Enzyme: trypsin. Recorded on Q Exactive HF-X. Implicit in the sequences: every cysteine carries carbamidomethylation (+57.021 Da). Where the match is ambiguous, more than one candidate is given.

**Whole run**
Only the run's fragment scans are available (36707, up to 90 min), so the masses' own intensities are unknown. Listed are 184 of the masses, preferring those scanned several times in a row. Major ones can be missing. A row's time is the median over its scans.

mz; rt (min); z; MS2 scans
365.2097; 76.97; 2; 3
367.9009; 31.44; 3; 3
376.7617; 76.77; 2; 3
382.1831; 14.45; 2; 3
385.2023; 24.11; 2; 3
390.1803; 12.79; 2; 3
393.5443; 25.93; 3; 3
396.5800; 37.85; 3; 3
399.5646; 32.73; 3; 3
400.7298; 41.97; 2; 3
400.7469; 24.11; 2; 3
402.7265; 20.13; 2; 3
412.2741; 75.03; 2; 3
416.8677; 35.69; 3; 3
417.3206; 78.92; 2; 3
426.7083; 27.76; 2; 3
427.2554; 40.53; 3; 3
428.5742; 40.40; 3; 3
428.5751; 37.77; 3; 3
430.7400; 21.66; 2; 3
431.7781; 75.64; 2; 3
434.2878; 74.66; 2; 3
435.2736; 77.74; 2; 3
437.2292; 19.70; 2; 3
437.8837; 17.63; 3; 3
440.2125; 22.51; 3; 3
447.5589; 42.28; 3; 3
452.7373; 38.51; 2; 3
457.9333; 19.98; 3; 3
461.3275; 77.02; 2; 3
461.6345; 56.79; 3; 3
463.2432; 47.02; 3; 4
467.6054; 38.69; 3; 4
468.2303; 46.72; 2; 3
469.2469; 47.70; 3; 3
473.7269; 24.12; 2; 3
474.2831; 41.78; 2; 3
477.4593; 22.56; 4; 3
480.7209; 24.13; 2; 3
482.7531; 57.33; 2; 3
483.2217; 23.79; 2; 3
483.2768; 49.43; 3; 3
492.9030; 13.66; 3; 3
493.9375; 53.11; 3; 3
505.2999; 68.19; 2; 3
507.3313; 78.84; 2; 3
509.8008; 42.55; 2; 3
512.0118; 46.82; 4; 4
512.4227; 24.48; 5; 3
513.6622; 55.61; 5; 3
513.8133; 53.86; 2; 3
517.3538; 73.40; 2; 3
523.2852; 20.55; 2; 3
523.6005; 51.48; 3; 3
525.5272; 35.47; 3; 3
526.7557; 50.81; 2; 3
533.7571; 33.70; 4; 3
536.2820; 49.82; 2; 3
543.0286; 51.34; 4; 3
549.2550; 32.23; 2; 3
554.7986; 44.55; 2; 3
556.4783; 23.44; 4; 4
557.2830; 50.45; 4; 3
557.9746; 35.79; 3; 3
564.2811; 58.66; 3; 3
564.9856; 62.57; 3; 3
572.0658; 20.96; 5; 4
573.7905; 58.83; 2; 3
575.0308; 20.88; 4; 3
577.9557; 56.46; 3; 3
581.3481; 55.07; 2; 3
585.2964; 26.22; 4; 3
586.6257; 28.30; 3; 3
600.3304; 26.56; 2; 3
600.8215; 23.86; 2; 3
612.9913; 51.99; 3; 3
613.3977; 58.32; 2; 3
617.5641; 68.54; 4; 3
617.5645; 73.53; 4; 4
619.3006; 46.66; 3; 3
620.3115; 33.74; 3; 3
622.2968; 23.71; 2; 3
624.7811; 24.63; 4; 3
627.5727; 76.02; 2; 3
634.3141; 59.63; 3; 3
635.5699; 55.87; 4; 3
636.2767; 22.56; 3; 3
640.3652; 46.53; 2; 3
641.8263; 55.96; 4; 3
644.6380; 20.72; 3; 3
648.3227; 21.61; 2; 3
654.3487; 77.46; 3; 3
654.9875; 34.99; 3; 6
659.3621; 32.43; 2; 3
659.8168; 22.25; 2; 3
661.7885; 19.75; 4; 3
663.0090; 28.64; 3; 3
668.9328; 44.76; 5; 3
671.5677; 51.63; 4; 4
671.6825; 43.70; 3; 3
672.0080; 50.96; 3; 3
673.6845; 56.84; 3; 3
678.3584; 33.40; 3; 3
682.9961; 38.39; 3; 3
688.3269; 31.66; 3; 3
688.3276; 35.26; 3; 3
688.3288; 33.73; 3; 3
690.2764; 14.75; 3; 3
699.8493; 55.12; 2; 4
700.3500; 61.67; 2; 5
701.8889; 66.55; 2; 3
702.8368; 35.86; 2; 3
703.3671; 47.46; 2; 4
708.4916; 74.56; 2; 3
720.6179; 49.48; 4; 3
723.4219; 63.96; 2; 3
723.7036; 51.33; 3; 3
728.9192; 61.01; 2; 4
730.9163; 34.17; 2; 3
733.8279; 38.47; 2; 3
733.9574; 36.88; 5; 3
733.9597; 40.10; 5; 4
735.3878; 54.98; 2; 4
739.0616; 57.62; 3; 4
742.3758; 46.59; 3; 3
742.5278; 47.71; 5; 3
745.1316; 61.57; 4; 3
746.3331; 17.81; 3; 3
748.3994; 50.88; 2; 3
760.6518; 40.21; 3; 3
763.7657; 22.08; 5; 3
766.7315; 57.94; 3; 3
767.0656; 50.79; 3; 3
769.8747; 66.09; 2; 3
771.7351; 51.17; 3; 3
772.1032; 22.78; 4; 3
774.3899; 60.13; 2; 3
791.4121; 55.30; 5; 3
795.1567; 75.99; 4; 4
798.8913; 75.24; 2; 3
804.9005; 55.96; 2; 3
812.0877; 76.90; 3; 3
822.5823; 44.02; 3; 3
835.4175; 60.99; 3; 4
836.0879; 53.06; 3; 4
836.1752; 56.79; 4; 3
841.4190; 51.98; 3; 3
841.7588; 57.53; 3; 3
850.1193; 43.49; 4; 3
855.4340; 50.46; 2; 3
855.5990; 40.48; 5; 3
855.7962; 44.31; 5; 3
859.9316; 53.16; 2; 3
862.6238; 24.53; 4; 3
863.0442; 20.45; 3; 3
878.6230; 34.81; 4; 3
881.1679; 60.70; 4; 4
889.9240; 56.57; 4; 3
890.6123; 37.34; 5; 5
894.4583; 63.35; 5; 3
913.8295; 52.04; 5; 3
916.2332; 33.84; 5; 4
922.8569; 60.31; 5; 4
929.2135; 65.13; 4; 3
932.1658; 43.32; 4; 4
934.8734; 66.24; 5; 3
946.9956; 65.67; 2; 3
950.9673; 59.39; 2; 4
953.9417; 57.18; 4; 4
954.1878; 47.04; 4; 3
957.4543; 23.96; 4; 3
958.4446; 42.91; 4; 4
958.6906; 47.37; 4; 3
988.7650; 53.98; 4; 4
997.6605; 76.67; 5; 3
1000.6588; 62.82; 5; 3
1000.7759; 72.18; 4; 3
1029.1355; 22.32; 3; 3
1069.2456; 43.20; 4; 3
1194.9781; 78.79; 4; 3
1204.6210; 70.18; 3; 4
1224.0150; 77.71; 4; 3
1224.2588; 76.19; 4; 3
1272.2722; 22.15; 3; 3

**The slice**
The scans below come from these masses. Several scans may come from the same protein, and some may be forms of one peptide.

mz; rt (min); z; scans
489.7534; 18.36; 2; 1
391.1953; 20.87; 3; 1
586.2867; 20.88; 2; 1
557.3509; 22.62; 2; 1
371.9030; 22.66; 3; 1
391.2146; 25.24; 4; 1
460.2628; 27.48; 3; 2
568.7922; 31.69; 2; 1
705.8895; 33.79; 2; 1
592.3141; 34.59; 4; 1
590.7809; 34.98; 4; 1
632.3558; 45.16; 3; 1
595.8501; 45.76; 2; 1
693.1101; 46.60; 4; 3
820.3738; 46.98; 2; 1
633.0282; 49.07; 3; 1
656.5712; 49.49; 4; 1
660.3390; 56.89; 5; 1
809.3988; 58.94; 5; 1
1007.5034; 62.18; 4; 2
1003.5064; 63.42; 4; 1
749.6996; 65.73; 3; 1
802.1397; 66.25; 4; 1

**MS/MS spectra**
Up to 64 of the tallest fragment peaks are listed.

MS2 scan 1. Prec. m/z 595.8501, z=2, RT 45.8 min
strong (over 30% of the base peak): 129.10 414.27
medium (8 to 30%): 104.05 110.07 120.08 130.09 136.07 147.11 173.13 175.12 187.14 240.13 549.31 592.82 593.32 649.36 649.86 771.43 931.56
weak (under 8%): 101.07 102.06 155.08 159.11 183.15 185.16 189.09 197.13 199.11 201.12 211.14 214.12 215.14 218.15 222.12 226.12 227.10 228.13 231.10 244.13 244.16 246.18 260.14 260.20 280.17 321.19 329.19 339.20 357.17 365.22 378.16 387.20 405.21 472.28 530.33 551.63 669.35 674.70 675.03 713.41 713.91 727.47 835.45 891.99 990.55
Possible identities:
#1 MKGFSLLPGLK	0.99
Marked peaks: 129.10 y1-H2O, 414.27 y4, 931.56 y9, 120.08 imm. F, 147.11 y1, 130.09 y1-NH3, 104.05 imm. M, 530.33 y10++, 727.47 y7, 260.20 y2, 405.21 internal GFSL, 260.14 b2

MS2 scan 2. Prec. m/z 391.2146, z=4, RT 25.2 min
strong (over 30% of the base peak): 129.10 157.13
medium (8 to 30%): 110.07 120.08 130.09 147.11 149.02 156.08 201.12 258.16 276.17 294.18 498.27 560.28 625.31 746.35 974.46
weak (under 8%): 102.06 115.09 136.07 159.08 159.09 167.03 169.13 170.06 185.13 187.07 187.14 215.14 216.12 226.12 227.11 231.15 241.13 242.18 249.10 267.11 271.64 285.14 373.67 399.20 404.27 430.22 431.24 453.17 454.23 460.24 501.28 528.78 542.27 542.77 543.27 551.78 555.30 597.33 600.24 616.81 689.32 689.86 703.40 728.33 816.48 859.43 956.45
Possible identities:
#1 DIM(+15.99)IEQLDKTLAR	0.35
Marked peaks: 746.35 b6, 201.12 a2, 974.46 b8, 859.43 b7, 551.78 b9++, 102.06 imm. E, 956.45 b8-H2O, 543.27 b9-NH3++, 542.77 b9-H2O++, 728.33 b6-H2O

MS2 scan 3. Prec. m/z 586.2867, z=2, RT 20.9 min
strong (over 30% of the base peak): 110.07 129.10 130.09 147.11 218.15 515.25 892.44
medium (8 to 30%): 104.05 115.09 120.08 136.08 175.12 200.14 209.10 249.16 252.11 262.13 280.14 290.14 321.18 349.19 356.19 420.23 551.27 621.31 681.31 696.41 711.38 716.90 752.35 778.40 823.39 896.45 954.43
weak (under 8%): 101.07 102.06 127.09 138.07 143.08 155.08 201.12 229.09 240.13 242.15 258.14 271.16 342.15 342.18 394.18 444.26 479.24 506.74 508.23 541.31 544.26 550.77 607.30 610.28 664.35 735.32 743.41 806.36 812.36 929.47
Possible identities:
#1 AAHNNLMAMAK	0.99
Marked peaks: 110.07 imm. H, 129.10 y1-H2O, 147.11 y1, 515.25 y9++, 130.09 y1-NH3, 218.15 y2, 892.44 y8, 823.39 b8, 104.05 imm. M, 280.14 b3, 621.31 b6, 752.35 b7, 349.19 y3, 420.23 y4, 778.40 y7, 262.13 b3-H2O, 551.27 y5, 200.14 y2-H2O, 252.11 internal HN, 954.43 b9, 209.10 internal AH, 115.09 a2, 342.18 internal NNL, 550.77 y10++, 664.35 y6, 506.74 y9-NH3++, 735.32 b7-NH3, 806.36 b8-NH3, 229.09 internal NN, 394.18 b4, 479.24 internal HNNL, 508.23 b5, 143.08 b2, 201.12 y2-NH3

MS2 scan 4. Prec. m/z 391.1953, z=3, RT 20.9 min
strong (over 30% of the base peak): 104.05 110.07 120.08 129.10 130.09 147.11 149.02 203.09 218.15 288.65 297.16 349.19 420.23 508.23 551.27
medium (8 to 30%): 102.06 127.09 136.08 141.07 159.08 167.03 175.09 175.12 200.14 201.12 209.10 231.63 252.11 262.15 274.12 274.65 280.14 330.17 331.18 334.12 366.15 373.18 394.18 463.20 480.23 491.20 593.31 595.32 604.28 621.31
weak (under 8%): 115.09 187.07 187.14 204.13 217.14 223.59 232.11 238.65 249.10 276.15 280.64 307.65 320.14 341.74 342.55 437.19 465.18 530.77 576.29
Same neutral mass as scan 3, at another charge and at about the same time. The peaks in common include scan 3's b4, b5, b6, y1, y2, y3, y4 and y5.
Possible identities:
#1 AAHNNLMAMAK	0.99
Marked peaks: 129.10 y1-H2O, 420.23 y4, 147.11 y1, 508.23 b5, 218.15 y2, 104.05 imm. M, 551.27 y5, 110.07 imm. H, 203.09 internal MA, 130.09 y1-NH3, 349.19 y3, 175.09 internal MA-CO, 621.31 b6, 280.14 b3, 491.20 b5-NH3, 334.12 internal MAM, 394.18 b4, 366.15 internal HNN, 200.14 y2-H2O, 480.23 a5, 604.28 b6-NH3, 209.10 internal AH, 201.12 y2-NH3, 252.11 internal HN, 593.31 a6, 274.12 internal AMA, 115.09 a2, 437.19 internal AHNN

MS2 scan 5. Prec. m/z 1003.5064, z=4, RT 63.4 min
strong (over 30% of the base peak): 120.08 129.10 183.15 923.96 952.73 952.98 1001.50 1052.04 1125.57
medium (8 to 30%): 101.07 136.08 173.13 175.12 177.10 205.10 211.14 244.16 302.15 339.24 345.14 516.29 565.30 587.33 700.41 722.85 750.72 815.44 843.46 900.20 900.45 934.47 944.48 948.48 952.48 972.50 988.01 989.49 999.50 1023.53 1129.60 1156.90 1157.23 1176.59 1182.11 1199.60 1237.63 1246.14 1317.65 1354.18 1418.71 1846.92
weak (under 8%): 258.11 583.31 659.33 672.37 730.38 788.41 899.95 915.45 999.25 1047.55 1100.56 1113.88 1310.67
Possible identities:
#1 GFPIKEDFLEQSEQLFGAKPMSLTGMKGEDLANINR	0.99
Marked peaks: 1001.50 y9, 923.96 y17++, 952.98 y34++++ 2nd isotope, 1125.57 y21++, 952.73 y34++++ isotope, 1052.04 y20++, 120.08 imm. F, 183.15 internal PI-CO, 302.15 b3, 177.10 a2, 952.48 y34++++, 700.41 y6, 1157.23 y31+++ isotope, 1182.11 y22++, 211.14 internal PI, 339.24 internal PIK, 1129.60 y10, 815.44 y7, 565.30 y10++, 988.01 y18++, 1199.60 y32+++, 1237.63 y23-NH3++, 750.72 y21+++, 1418.71 y13, 175.12 y1, 1317.65 y12, 101.07 imm. Q, 587.33 y5, 1023.53 y19++, 1846.92 y17, 1246.14 y23++, 1176.59 b10, 1354.18 y25++, 205.10 b2, 944.48 y8, 934.47 b8, 345.14 internal EQS, 999.50 precursor-NH3++++ isotope, 1156.90 y31+++, 516.29 y4, 1047.55 b9, 672.37 b6, 583.31 internal PIKED, 730.38 internal PIKEDF, 659.33 y12++, 258.11 internal EQ, 1113.88 y30+++, 1310.67 y24++, 915.45 y17-NH3++, 999.25 precursor-NH3++++, 788.41 y22+++

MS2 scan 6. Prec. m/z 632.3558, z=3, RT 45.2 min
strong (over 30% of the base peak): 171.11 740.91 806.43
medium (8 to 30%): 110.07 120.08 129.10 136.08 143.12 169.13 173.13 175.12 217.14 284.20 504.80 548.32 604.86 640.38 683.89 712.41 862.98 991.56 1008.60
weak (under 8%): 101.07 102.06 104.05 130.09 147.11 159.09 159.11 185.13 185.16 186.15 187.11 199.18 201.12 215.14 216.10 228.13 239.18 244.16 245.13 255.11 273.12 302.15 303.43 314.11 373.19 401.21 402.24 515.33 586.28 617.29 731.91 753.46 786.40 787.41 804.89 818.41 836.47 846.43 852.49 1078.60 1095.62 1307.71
Possible identities:
#1 AVLMGGSALSPAAVIRPER	0.99
Marked peaks: 740.91 y15++, 806.43 y16++, 171.11 b2, 284.20 b3, 143.12 a2, 712.41 y14++, 862.98 y17++, 173.13 internal LS-CO, 175.12 y1, 604.86 y11++, 548.32 y10++, 217.14 internal LM-CO, 640.38 y12++, 1008.60 y9, 683.89 y13++, 504.80 y9++, 991.56 y9-NH3, 201.12 internal LS, 104.05 imm. M, 401.21 y3, 1078.60 y10-NH3, 731.91 y15-H2O++, 1095.62 y10, 302.15 internal LMG, 273.12 internal GGSA, 102.06 imm. E, 245.13 internal LM, 216.10 internal GSA, 185.13 internal AL

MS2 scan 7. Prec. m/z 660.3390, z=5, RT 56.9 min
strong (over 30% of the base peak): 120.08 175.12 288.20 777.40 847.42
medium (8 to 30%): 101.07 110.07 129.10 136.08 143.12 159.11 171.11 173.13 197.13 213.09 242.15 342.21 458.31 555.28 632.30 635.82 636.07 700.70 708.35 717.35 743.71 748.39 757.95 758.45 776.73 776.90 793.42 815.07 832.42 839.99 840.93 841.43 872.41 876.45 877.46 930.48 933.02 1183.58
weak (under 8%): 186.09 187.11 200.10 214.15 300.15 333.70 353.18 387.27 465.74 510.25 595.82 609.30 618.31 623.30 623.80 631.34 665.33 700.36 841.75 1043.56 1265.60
Possible identities:
#1 QLQESLSHNPELGLAQGSFAFIHKDFDIR	0.99
Marked peaks: 288.20 y2, 777.40 y13++ isotope, 120.08 imm. F, 175.12 y1, 776.90 y13++, 717.35 b13++, 708.35 b13-H2O++, 832.42 y14-NH3++, 101.07 a1, 930.48 y7, 110.07 imm. H, 171.11 internal LG, 632.30 b11++, 242.15 b2, 793.42 y6, 840.93 y14++, 342.21 a3, 876.45 y15++, 143.12 internal LG-CO, 748.39 y12++, 353.18 b3-NH3, 510.25 b9-H2O++, 623.80 b11-H2O++ isotope, 631.34 y10++, 1043.56 y8, 200.10 internal AQ, 623.30 b11-H2O++, 300.15 internal ELG, 465.74 y7++, 665.33 y5, 595.82 y9++, 186.09 internal QG, 214.15 a2

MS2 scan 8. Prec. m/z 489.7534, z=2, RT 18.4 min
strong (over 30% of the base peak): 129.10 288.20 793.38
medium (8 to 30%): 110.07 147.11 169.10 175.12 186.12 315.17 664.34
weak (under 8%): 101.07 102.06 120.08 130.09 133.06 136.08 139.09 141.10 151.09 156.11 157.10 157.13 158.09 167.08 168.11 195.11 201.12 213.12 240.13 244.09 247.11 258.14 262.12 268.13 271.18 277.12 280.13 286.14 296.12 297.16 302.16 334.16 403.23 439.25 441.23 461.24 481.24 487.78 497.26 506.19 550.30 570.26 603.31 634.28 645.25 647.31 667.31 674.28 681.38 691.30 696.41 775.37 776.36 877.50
Possible identities:
#1 GKENFDIR	0.99
Marked peaks: 288.20 y2, 793.38 y6, 664.34 y5, 186.12 b2, 175.12 y1, 315.17 b3, 169.10 b2-NH3, 691.30 b6, 775.37 y6-H2O, 120.08 imm. F, 297.16 b3-H2O, 550.30 y4, 403.23 y3, 102.06 imm. E, 776.36 y6-NH3, 240.13 internal KE-H2O, 158.09 y1-NH3, 271.18 y2-NH3, 258.14 internal KE, 647.31 y5-NH3, 461.24 y7++, 481.24 precursor-NH3++, 262.12 internal NF, 168.11 b2-H2O, 244.09 internal EN, 506.19 internal ENFD, 280.13 b5-NH3++, 674.28 b6-NH3

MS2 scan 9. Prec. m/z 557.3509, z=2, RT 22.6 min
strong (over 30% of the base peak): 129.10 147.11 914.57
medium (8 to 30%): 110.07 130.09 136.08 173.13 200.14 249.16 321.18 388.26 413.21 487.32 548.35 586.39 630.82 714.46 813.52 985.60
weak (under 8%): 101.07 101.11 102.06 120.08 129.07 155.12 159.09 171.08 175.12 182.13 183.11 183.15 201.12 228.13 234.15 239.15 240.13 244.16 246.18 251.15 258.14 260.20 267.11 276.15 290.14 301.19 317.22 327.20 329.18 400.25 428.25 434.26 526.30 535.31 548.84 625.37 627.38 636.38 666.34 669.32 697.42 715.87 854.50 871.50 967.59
Possible identities:
#1 KATVQVVAGLK	0.99
Marked peaks: 129.10 y1-H2O, 147.11 y1, 914.57 y9, 985.60 y10, 130.09 y1-NH3, 714.46 y7, 388.26 y4, 173.13 internal TV-CO, 200.14 b2, 813.52 y8, 487.32 y5, 586.39 y6, 548.35 precursor-H2O++, 317.22 y3, 854.50 b9, 548.84 precursor-NH3++, 183.11 b2-NH3, 967.59 b10, 228.13 internal VQ, 201.12 internal TV, 101.11 a1, 260.20 y2, 697.42 y7-NH3, 101.07 imm. Q, 627.38 b6, 244.16 y5++, 301.19 b3, 327.20 internal VQV, 428.25 internal TVQV, 182.13 b2-H2O, 329.18 internal TVQ, 129.07 internal AG, 400.25 b4

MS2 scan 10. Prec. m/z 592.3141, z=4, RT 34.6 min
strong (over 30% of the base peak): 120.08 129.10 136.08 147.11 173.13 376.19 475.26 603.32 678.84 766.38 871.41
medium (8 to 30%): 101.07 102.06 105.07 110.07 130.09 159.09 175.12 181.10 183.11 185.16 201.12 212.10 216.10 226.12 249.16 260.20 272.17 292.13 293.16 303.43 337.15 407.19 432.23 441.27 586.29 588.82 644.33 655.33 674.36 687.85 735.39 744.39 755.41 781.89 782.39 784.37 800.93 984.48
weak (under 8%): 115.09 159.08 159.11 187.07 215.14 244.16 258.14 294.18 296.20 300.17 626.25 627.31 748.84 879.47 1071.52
Possible identities:
#1 WLQHKPGQSPQSLIYQVSNR	0.90
Marked peaks: 136.08 imm. Y, 766.38 y6, 475.26 y4, 603.32 y5, 376.19 y3, 678.84 b12-H2O++, 173.13 internal SL-CO, 201.12 internal SL, 110.07 imm. H, 175.12 y1, 744.39 b13++, 101.07 imm. Q, 216.10 internal QS, 687.85 b12++, 735.39 b13-H2O++, 586.29 y5-NH3, 226.12 internal PQ, 272.17 a2, 159.09 imm. W, 292.13 internal YQ, 800.93 b14++, 644.33 b11++, 293.16 y5-H2O++, 183.11 internal SL-H2O, 300.17 b2, 879.47 y7

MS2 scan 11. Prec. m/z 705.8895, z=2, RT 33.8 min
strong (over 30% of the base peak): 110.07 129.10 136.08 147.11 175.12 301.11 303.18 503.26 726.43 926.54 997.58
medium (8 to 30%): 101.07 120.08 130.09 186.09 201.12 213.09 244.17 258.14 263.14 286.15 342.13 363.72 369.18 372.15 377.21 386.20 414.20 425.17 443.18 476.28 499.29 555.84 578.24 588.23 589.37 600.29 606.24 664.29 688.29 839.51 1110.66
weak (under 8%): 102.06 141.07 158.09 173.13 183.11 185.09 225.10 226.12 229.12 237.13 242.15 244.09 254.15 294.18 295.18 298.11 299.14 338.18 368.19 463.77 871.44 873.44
Possible identities:
#1 GGADIASIHLVTTR	0.99
Marked peaks: 997.58 y9, 926.54 y8, 726.43 y6, 301.11 b4, 175.12 y1, 110.07 imm. H, 201.12 internal SI, 589.37 y5, 839.51 y7, 476.28 y4, 386.20 a5, 186.09 b3, 377.21 y3, 1110.66 y10, 414.20 b5, 499.29 y9++, 555.84 y10++, 158.09 a3, 229.12 internal DI, 173.13 internal SI-CO, 338.18 internal SIH, 183.11 internal SI-H2O, 463.77 y8++, 244.09 internal GAD

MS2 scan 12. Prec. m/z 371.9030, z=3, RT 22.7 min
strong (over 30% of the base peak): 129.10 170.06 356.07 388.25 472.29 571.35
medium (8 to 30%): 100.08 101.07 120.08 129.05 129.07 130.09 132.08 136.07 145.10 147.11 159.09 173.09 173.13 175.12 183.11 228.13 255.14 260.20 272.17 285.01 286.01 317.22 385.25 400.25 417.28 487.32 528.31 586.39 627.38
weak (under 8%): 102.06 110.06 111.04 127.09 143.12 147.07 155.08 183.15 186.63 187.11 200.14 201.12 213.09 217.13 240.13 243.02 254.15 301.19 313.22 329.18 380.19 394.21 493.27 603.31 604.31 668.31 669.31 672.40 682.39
The same neutral mass as scan 9, at another charge and at about the same time. Recurring here: that scan's b4, b6, y1, y2, y3, y4, y5 and y6.
Possible identities:
#1 KATVQVVAGLK	0.99
Marked peaks: 129.10 y1-H2O, 388.25 y4, 147.11 y1, 487.32 y5, 400.25 b4, 101.07 imm. Q, 317.22 y3, 130.09 y1-NH3, 586.39 y6, 528.31 b5, 260.20 y2, 183.11 b2-NH3, 228.13 internal VAG, 627.38 b6, 301.19 b3, 200.14 b2, 329.18 internal TVQ

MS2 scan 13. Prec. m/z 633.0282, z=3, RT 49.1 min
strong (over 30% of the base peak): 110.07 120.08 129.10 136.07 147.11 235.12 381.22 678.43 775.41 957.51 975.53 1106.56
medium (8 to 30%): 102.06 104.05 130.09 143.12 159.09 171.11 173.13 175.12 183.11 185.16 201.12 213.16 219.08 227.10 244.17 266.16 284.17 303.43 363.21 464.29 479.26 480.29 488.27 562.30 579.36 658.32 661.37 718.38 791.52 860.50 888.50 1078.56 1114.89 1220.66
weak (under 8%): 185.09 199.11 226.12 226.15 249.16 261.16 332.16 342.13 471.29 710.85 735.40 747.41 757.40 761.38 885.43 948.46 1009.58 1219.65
Possible identities:
#1 RLEYVGGISMLVVVPHK	0.99
Marked peaks: 381.22 y3, 136.07 imm. Y, 129.10 y1-H2O, 775.41 b7, 957.51 b9-H2O, 678.43 y6, 110.07 imm. H, 147.11 y1, 975.53 b9, 1106.56 b10, 235.12 internal PH, 579.36 y5, 104.05 imm. M, 185.16 internal LV-CO, 480.29 y4, 860.50 a8, 130.09 y1-NH3, 488.27 b9++, 791.52 y7, 102.06 imm. E, 284.17 y2, 363.21 y3-H2O, 1078.56 a10, 219.08 internal SM, 201.12 internal IS, 661.37 b5, 213.16 internal LV, 562.30 b4, 888.50 b8, 479.26 b9-H2O++, 173.13 internal IS-CO, 718.38 b6, 1220.66 b11 isotope, 183.11 internal IS-H2O, 171.11 internal GI, 143.12 internal GI-CO, 266.16 y2-H2O, 1009.58 y9, 1219.65 b11, 747.41 a7, 332.16 internal ISM, 757.40 b7-H2O

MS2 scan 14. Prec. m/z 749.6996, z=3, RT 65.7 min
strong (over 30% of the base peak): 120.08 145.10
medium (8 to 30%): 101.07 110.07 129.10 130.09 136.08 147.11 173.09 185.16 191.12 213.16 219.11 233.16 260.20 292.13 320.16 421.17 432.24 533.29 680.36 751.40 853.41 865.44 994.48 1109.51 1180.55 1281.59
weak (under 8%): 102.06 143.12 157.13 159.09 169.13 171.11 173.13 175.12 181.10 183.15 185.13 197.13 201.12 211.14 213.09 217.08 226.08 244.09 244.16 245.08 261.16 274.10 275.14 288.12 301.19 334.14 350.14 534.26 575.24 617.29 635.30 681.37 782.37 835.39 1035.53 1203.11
Possible identities:
#1 TAFISDFAITADENAFTGDIK	0.99
Marked peaks: 120.08 imm. F, 145.10 a2, 173.09 b2, 129.10 y1-H2O, 320.16 b3, 680.36 y6, 533.29 y5, 260.20 y2, 1109.51 y10, 421.17 internal SDFA, 147.11 y1, 1281.59 y12, 865.44 y8, 751.40 y7, 191.12 internal AF-CO, 219.11 internal AF, 432.24 y4, 233.16 internal FI-CO, 130.09 y1-NH3, 994.48 y9, 853.41 b8, 1180.55 y11, 245.08 internal DE, 350.14 internal SDF, 835.39 b8-H2O, 173.13 internal IS-CO, 261.16 internal FI, 288.12 internal TAD, 102.06 imm. E, 635.30 b6, 201.12 internal IS, 274.10 internal TGD, 157.13 internal AI-CO, 617.29 b6-H2O, 217.08 internal DE-CO, 334.14 internal DFA, 185.13 internal AI, 782.37 b7, 226.08 internal EN-H2O, 244.09 internal EN

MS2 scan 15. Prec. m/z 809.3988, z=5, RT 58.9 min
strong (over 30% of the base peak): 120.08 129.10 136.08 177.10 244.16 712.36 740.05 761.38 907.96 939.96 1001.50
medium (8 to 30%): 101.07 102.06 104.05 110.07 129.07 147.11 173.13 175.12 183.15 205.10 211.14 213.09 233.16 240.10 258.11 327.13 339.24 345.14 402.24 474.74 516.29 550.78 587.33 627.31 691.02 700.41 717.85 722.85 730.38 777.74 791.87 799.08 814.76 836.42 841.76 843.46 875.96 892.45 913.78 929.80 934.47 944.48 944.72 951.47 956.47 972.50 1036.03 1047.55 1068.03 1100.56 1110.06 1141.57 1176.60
Against scan 5, the neutral mass is about 31.96 Da heavier. Shared peaks include scan 5's b9, b10, y1, y4, y5, y6, y8 and y9. Shifted by that mass, divided by the ion's charge: scan 5's y17++ to 939.96, y20++ to 1068.03, y21++ to 1141.57, y21+++ to 761.38, y22+++ to 799.08.
Possible identities:
#1 GFPIKEDFLEQSEQLFGAKPM(+15.99)SLTGM(+15.99)KGEDLANINR	0.90
Marked peaks: 761.38 y21+++, 120.08 imm. F, 177.10 a2, 1001.50 y9, 939.96 y17++, 712.36 y20+++, 907.96 y17-CH4SO++, 101.07 imm. Q, 102.06 imm. E, 799.08 y22+++, 183.15 internal PI-CO, 934.47 b8, 1176.60 b10, 345.14 internal EQS, 730.38 internal PIKEDF, 205.10 b2, 913.78 y25+++, 700.41 y6, 1047.55 b9, 1068.03 y20++, 841.76 y23+++, 1036.03 y20-CH4SO++, 175.12 y1, 104.05 imm. M, 240.10 internal EQ-H2O, 258.11 internal EQ, 587.33 y5, 944.48 y8, 1141.57 y21++, 956.47 y26+++, 402.24 y3, 211.14 internal PI, 516.29 y4, 327.13 internal EQS-H2O, 339.24 internal PIK, 129.07 internal GA, 717.85 y13++

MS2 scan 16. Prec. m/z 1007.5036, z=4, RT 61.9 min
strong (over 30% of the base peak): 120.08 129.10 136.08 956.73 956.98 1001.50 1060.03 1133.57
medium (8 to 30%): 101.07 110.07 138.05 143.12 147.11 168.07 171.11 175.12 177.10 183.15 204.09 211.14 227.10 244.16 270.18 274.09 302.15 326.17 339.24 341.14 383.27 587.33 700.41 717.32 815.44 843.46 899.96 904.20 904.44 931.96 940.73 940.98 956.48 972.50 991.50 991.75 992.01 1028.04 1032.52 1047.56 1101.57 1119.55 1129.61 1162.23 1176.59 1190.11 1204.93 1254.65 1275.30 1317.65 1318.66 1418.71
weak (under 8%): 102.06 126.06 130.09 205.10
Against scan 15, this peptide measures about 15.97 Da lighter. Recurring here: scan 15's b2, b9, b10, y1, y5, y6 and y9. Shifted by that mass, divided by the ion's charge: scan 15's y17++ to 931.96, y20++ to 1060.03, y21++ to 1133.57.
Possible identities:
#1 GFPIKEDFLEQSEQLFGAKPM(+15.99)SLTGMKGEDLANINR	0.95
Marked peaks: 1001.50 y9, 956.73 y34++++ isotope, 1133.57 y21++, 120.08 imm. F, 956.98 y34++++ 2nd isotope, 1060.03 y20++, 931.96 y17++, 956.48 y34++++, 177.10 a2, 899.96 y17-CH4SO++, 700.41 y6, 302.15 b3, 1101.57 y21-CH4SO++, 992.01 precursor-CH4SO++++ 2nd isotope, 991.75 precursor-CH4SO++++ isotope, 1028.04 y20-CH4SO++, 339.24 internal PIK, 1190.11 y22++, 175.12 y1, 991.50 precursor-CH4SO++++, 101.07 imm. Q, 1418.71 y13, 1176.59 b10, 1162.23 y31+++, 1318.66 y24++, 1317.65 y12, 587.33 y5, 1047.56 b9, 815.44 y7, 1204.93 y32+++, 205.10 b2, 102.06 imm. E

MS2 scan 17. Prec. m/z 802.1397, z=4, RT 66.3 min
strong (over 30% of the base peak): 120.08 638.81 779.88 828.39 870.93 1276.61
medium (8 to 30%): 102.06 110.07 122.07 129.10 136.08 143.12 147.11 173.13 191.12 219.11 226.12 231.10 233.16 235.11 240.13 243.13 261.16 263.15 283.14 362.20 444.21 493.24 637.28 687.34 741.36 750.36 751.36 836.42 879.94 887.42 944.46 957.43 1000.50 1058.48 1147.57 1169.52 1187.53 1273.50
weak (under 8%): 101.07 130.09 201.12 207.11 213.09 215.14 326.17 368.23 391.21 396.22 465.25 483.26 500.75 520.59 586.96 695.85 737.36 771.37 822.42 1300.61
Possible identities:
#1 HLQMDIHIFEPHGISFLETESTFMTNK isolated at M+3	0.70
#2 HLQ(+0.98)MDIHIFEPHGISFLETESTFMTNK isolated at M+2	0.20
Marked peaks for the leading candidate: 120.08 imm. F, 828.39 y7, 362.20 y3, 129.10 y1-H2O, 1058.48 y9, 1187.53 y10, 261.16 y2, 493.24 y4, 957.43 y8, 741.36 y6, 102.06 imm. E, 110.07 imm. H, 147.11 y1, 1169.52 y10-H2O, 101.07 imm. Q, 1300.61 y11, 130.09 y1-NH3

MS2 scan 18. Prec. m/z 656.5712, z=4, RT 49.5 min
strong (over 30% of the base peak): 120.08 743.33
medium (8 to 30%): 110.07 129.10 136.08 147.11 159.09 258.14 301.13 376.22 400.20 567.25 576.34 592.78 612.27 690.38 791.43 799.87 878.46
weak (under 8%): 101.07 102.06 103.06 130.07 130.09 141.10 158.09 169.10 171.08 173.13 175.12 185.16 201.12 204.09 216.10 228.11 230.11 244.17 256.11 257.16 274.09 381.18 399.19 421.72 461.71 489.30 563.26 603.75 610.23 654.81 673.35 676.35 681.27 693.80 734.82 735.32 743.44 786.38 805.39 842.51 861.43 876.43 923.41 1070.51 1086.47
Possible identities:
#1 VYHYLEAGHNWDIFSTNSLTQK	0.99
Marked peaks: 120.08 imm. F, 743.33 b12++, 129.10 y1-H2O, 110.07 imm. H, 400.20 b3, 690.38 y6, 136.08 imm. Y, 878.46 y8, 147.11 y1, 376.22 y3, 576.34 y5, 159.09 imm. W, 799.87 b13++, 592.78 b10++, 301.13 internal YH, 791.43 y7, 258.14 y2-NH3, 489.30 y4, 130.09 y1-NH3, 173.13 internal SL-CO, 735.32 b12-NH3++ isotope, 734.82 b12-NH3++, 563.26 b4, 230.11 internal TQ, 861.43 y8-NH3, 257.16 y2-H2O, 805.39 b6, 673.35 y6-NH3, 101.07 imm. Q, 102.06 imm. E, 216.10 internal TN, 676.35 b5, 201.12 internal SL, 1070.51 b9, 876.43 b7

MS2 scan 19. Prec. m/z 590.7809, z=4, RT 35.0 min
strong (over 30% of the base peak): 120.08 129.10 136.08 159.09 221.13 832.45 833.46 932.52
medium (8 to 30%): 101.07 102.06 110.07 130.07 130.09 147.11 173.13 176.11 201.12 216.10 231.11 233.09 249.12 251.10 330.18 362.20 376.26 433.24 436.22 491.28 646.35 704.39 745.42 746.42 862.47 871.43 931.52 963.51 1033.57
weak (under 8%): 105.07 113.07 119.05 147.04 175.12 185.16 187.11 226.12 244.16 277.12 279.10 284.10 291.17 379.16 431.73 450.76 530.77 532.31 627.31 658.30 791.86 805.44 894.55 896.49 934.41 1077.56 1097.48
Possible identities:
#1 YDGDKIEFEWNTGTNVDTKK	0.99
Marked peaks: 136.08 imm. Y, 120.08 imm. F, 129.10 y1-H2O, 159.09 imm. W, 147.11 y1, 862.47 y8, 130.09 y1-NH3, 102.06 imm. E, 491.28 y4, 704.39 y6, 251.10 a2, 963.51 y9, 376.26 y3, 279.10 b2, 1097.48 b9, 1077.56 y10, 530.77 y10-NH3++, 805.44 y7, 431.73 y8++
Probably mixed in: FTVSVNVAAGSK, 2+, precursor 590.32. Ions: 249.12 b2, 291.17 y3, 362.20 y4, 433.24 y5, 532.31 y6, 646.35 y7, 745.42 y8, 832.45 y9, 931.52 y10

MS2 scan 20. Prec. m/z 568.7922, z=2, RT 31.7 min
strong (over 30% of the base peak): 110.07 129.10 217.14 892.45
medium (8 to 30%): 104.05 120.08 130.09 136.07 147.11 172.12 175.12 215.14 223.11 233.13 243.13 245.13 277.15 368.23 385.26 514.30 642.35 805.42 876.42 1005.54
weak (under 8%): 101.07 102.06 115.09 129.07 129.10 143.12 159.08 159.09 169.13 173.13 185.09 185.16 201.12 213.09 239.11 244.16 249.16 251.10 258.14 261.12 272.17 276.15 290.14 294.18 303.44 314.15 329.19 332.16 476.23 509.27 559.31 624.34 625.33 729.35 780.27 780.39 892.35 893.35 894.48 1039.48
Possible identities:
#1 MLSYQEPLR	0.99
Marked peaks: 892.45 y7, 217.14 a2, 136.07 imm. Y, 104.05 imm. M, 175.12 y1, 642.35 y5, 805.42 y6, 245.13 b2, 385.26 y3, 514.30 y4, 223.11 internal SY-CO, 1005.54 y8, 368.23 y3-NH3, 201.12 internal LS, 102.06 imm. E, 625.33 y5-NH3, 332.16 b3, 173.13 internal LS-CO, 101.07 imm. Q, 251.10 internal SY, 624.34 y5-H2O, 314.15 b3-H2O

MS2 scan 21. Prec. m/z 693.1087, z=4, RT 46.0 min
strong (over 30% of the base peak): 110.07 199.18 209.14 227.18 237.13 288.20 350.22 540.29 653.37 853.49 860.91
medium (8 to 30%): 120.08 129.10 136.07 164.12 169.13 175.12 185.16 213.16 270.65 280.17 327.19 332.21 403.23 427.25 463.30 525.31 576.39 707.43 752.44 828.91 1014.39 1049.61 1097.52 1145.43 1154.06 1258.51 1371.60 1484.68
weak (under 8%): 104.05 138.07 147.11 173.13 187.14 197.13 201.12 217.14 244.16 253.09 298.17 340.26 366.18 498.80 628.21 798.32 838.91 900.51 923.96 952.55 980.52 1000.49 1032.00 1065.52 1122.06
Possible identities:
#1 HVIIIMTDGLHNM(+15.99)GGDPVTVIHDIR	0.99
Marked peaks: 209.14 a2, 288.20 y2, 237.13 b2, 110.07 imm. H, 853.49 y7, 653.37 y5, 860.91 b16++, 540.29 y4, 199.18 internal II-CO, 350.22 b3, 227.18 internal II, 1049.61 y9, 332.21 b3-H2O, 463.30 b4, 752.44 y6, 169.13 internal PV-CO, 270.65 y4++, 576.39 b5, 175.12 y1, 327.19 y5++, 403.23 y3, 280.17 internal PVT-H2O, 427.25 y7++, 185.16 internal VI-CO, 1097.52 y20++, 525.31 y9++, 213.16 internal VI, 1154.06 y21++, 707.43 b6, 173.13 internal VT-CO, 253.09 internal HD, 952.55 y8, 1000.49 b19-H2O++, 201.12 internal VT, 340.26 internal III, 1122.06 y21-CH4SO++, 197.13 internal PV, 1032.00 y19++, 1065.52 y20-CH4SO++, 980.52 b9, 298.17 internal PVT, 366.18 internal IHD, 923.96 y17++, 838.91 y15++, 104.05 imm. M

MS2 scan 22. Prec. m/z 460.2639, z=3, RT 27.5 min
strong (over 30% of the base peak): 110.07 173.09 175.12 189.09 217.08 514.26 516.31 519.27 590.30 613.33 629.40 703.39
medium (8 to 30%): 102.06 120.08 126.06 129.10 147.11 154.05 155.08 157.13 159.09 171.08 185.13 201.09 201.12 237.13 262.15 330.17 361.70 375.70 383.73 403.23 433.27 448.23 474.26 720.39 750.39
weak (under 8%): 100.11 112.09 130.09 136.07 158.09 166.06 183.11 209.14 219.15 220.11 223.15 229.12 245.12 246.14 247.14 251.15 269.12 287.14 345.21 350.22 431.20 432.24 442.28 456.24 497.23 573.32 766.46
Possible identities:
#1 RIEDVHLLVER	0.99
Marked peaks: 110.07 imm. H, 514.26 b4, 629.40 y5, 613.33 b5, 516.31 y4, 175.12 y1, 375.70 b6++, 383.73 y6++, 403.23 y3, 102.06 imm. E, 750.39 b6, 433.27 y7++, 432.24 b7++, 497.23 b4-NH3, 112.09 imm. R-NH3, 287.14 y2-NH3, 766.46 y6, 158.09 y1-NH3, 350.22 internal VHL
Probably mixed in: SELAAWSR, 2+, precursor 460.24. Ions: 217.08 b2, 262.15 y2, 330.17 b3, 448.23 y3, 519.27 y4, 590.30 y5, 703.39 y6

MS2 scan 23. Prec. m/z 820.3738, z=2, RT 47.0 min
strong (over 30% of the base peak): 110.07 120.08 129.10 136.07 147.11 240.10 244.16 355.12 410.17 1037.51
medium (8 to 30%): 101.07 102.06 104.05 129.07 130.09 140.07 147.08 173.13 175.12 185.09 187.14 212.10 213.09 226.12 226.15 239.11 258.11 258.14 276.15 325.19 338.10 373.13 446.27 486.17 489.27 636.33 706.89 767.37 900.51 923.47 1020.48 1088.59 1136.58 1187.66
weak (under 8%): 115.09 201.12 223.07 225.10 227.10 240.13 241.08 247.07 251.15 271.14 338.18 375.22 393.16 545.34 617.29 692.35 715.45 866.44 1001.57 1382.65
Possible identities:
#1 EQDMVNGVMFNVEK	0.99
Marked peaks: 129.10 y1-H2O, 355.12 b3-H2O, 120.08 imm. F, 1037.51 y9, 147.11 y1, 240.10 b2-H2O, 767.37 y6, 923.47 y8, 373.13 b3, 130.09 y1-NH3, 489.27 y4, 102.06 a1, 636.33 y5, 486.17 b4-H2O, 258.14 y2-H2O, 1136.58 y10, 258.11 b2, 276.15 y2, 104.05 imm. M, 1020.48 y9-NH3, 101.07 imm. Q, 271.14 internal VNG, 247.07 internal DM, 1382.65 y12, 375.22 y3, 866.44 y7, 241.08 b2-NH3

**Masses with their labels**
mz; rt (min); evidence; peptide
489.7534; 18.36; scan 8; GKENFDIR
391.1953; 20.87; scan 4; AAHNNLMAMAK
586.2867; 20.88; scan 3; AAHNNLMAMAK
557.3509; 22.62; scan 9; KATVQVVAGLK
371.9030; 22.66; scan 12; KATVQVVAGLK
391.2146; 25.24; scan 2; DIM(+15.99)IEQLDKTLAR (only a guess)
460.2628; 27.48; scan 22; RIEDVHLLVER
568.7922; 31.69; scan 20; MLSYQEPLR
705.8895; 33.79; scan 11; GGADIASIHLVTTR
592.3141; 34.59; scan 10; WLQHKPGQSPQSLIYQVSNR
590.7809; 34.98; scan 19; YDGDKIEFEWNTGTNVDTKK
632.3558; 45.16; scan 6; AVLMGGSALSPAAVIRPER
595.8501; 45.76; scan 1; MKGFSLLPGLK
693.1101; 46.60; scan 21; HVIIIMTDGLHNM(+15.99)GGDPVTVIHDIR
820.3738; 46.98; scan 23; EQDMVNGVMFNVEK
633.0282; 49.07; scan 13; RLEYVGGISMLVVVPHK
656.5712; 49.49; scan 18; VYHYLEAGHNWDIFSTNSLTQK
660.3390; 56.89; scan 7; QLQESLSHNPELGLAQGSFAFIHKDFDIR
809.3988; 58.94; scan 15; GFPIKEDFLEQSEQLFGAKPM(+15.99)SLTGM(+15.99)KGEDLANINR
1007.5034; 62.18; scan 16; GFPIKEDFLEQSEQLFGAKPM(+15.99)SLTGMKGEDLANINR
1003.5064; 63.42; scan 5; GFPIKEDFLEQSEQLFGAKPMSLTGMKGEDLANINR
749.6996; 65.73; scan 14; TAFISDFAITADENAFTGDIK
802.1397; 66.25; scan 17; HLQMDIHIFEPHGISFLETESTFMTNK isolated at M+3 (uncertain)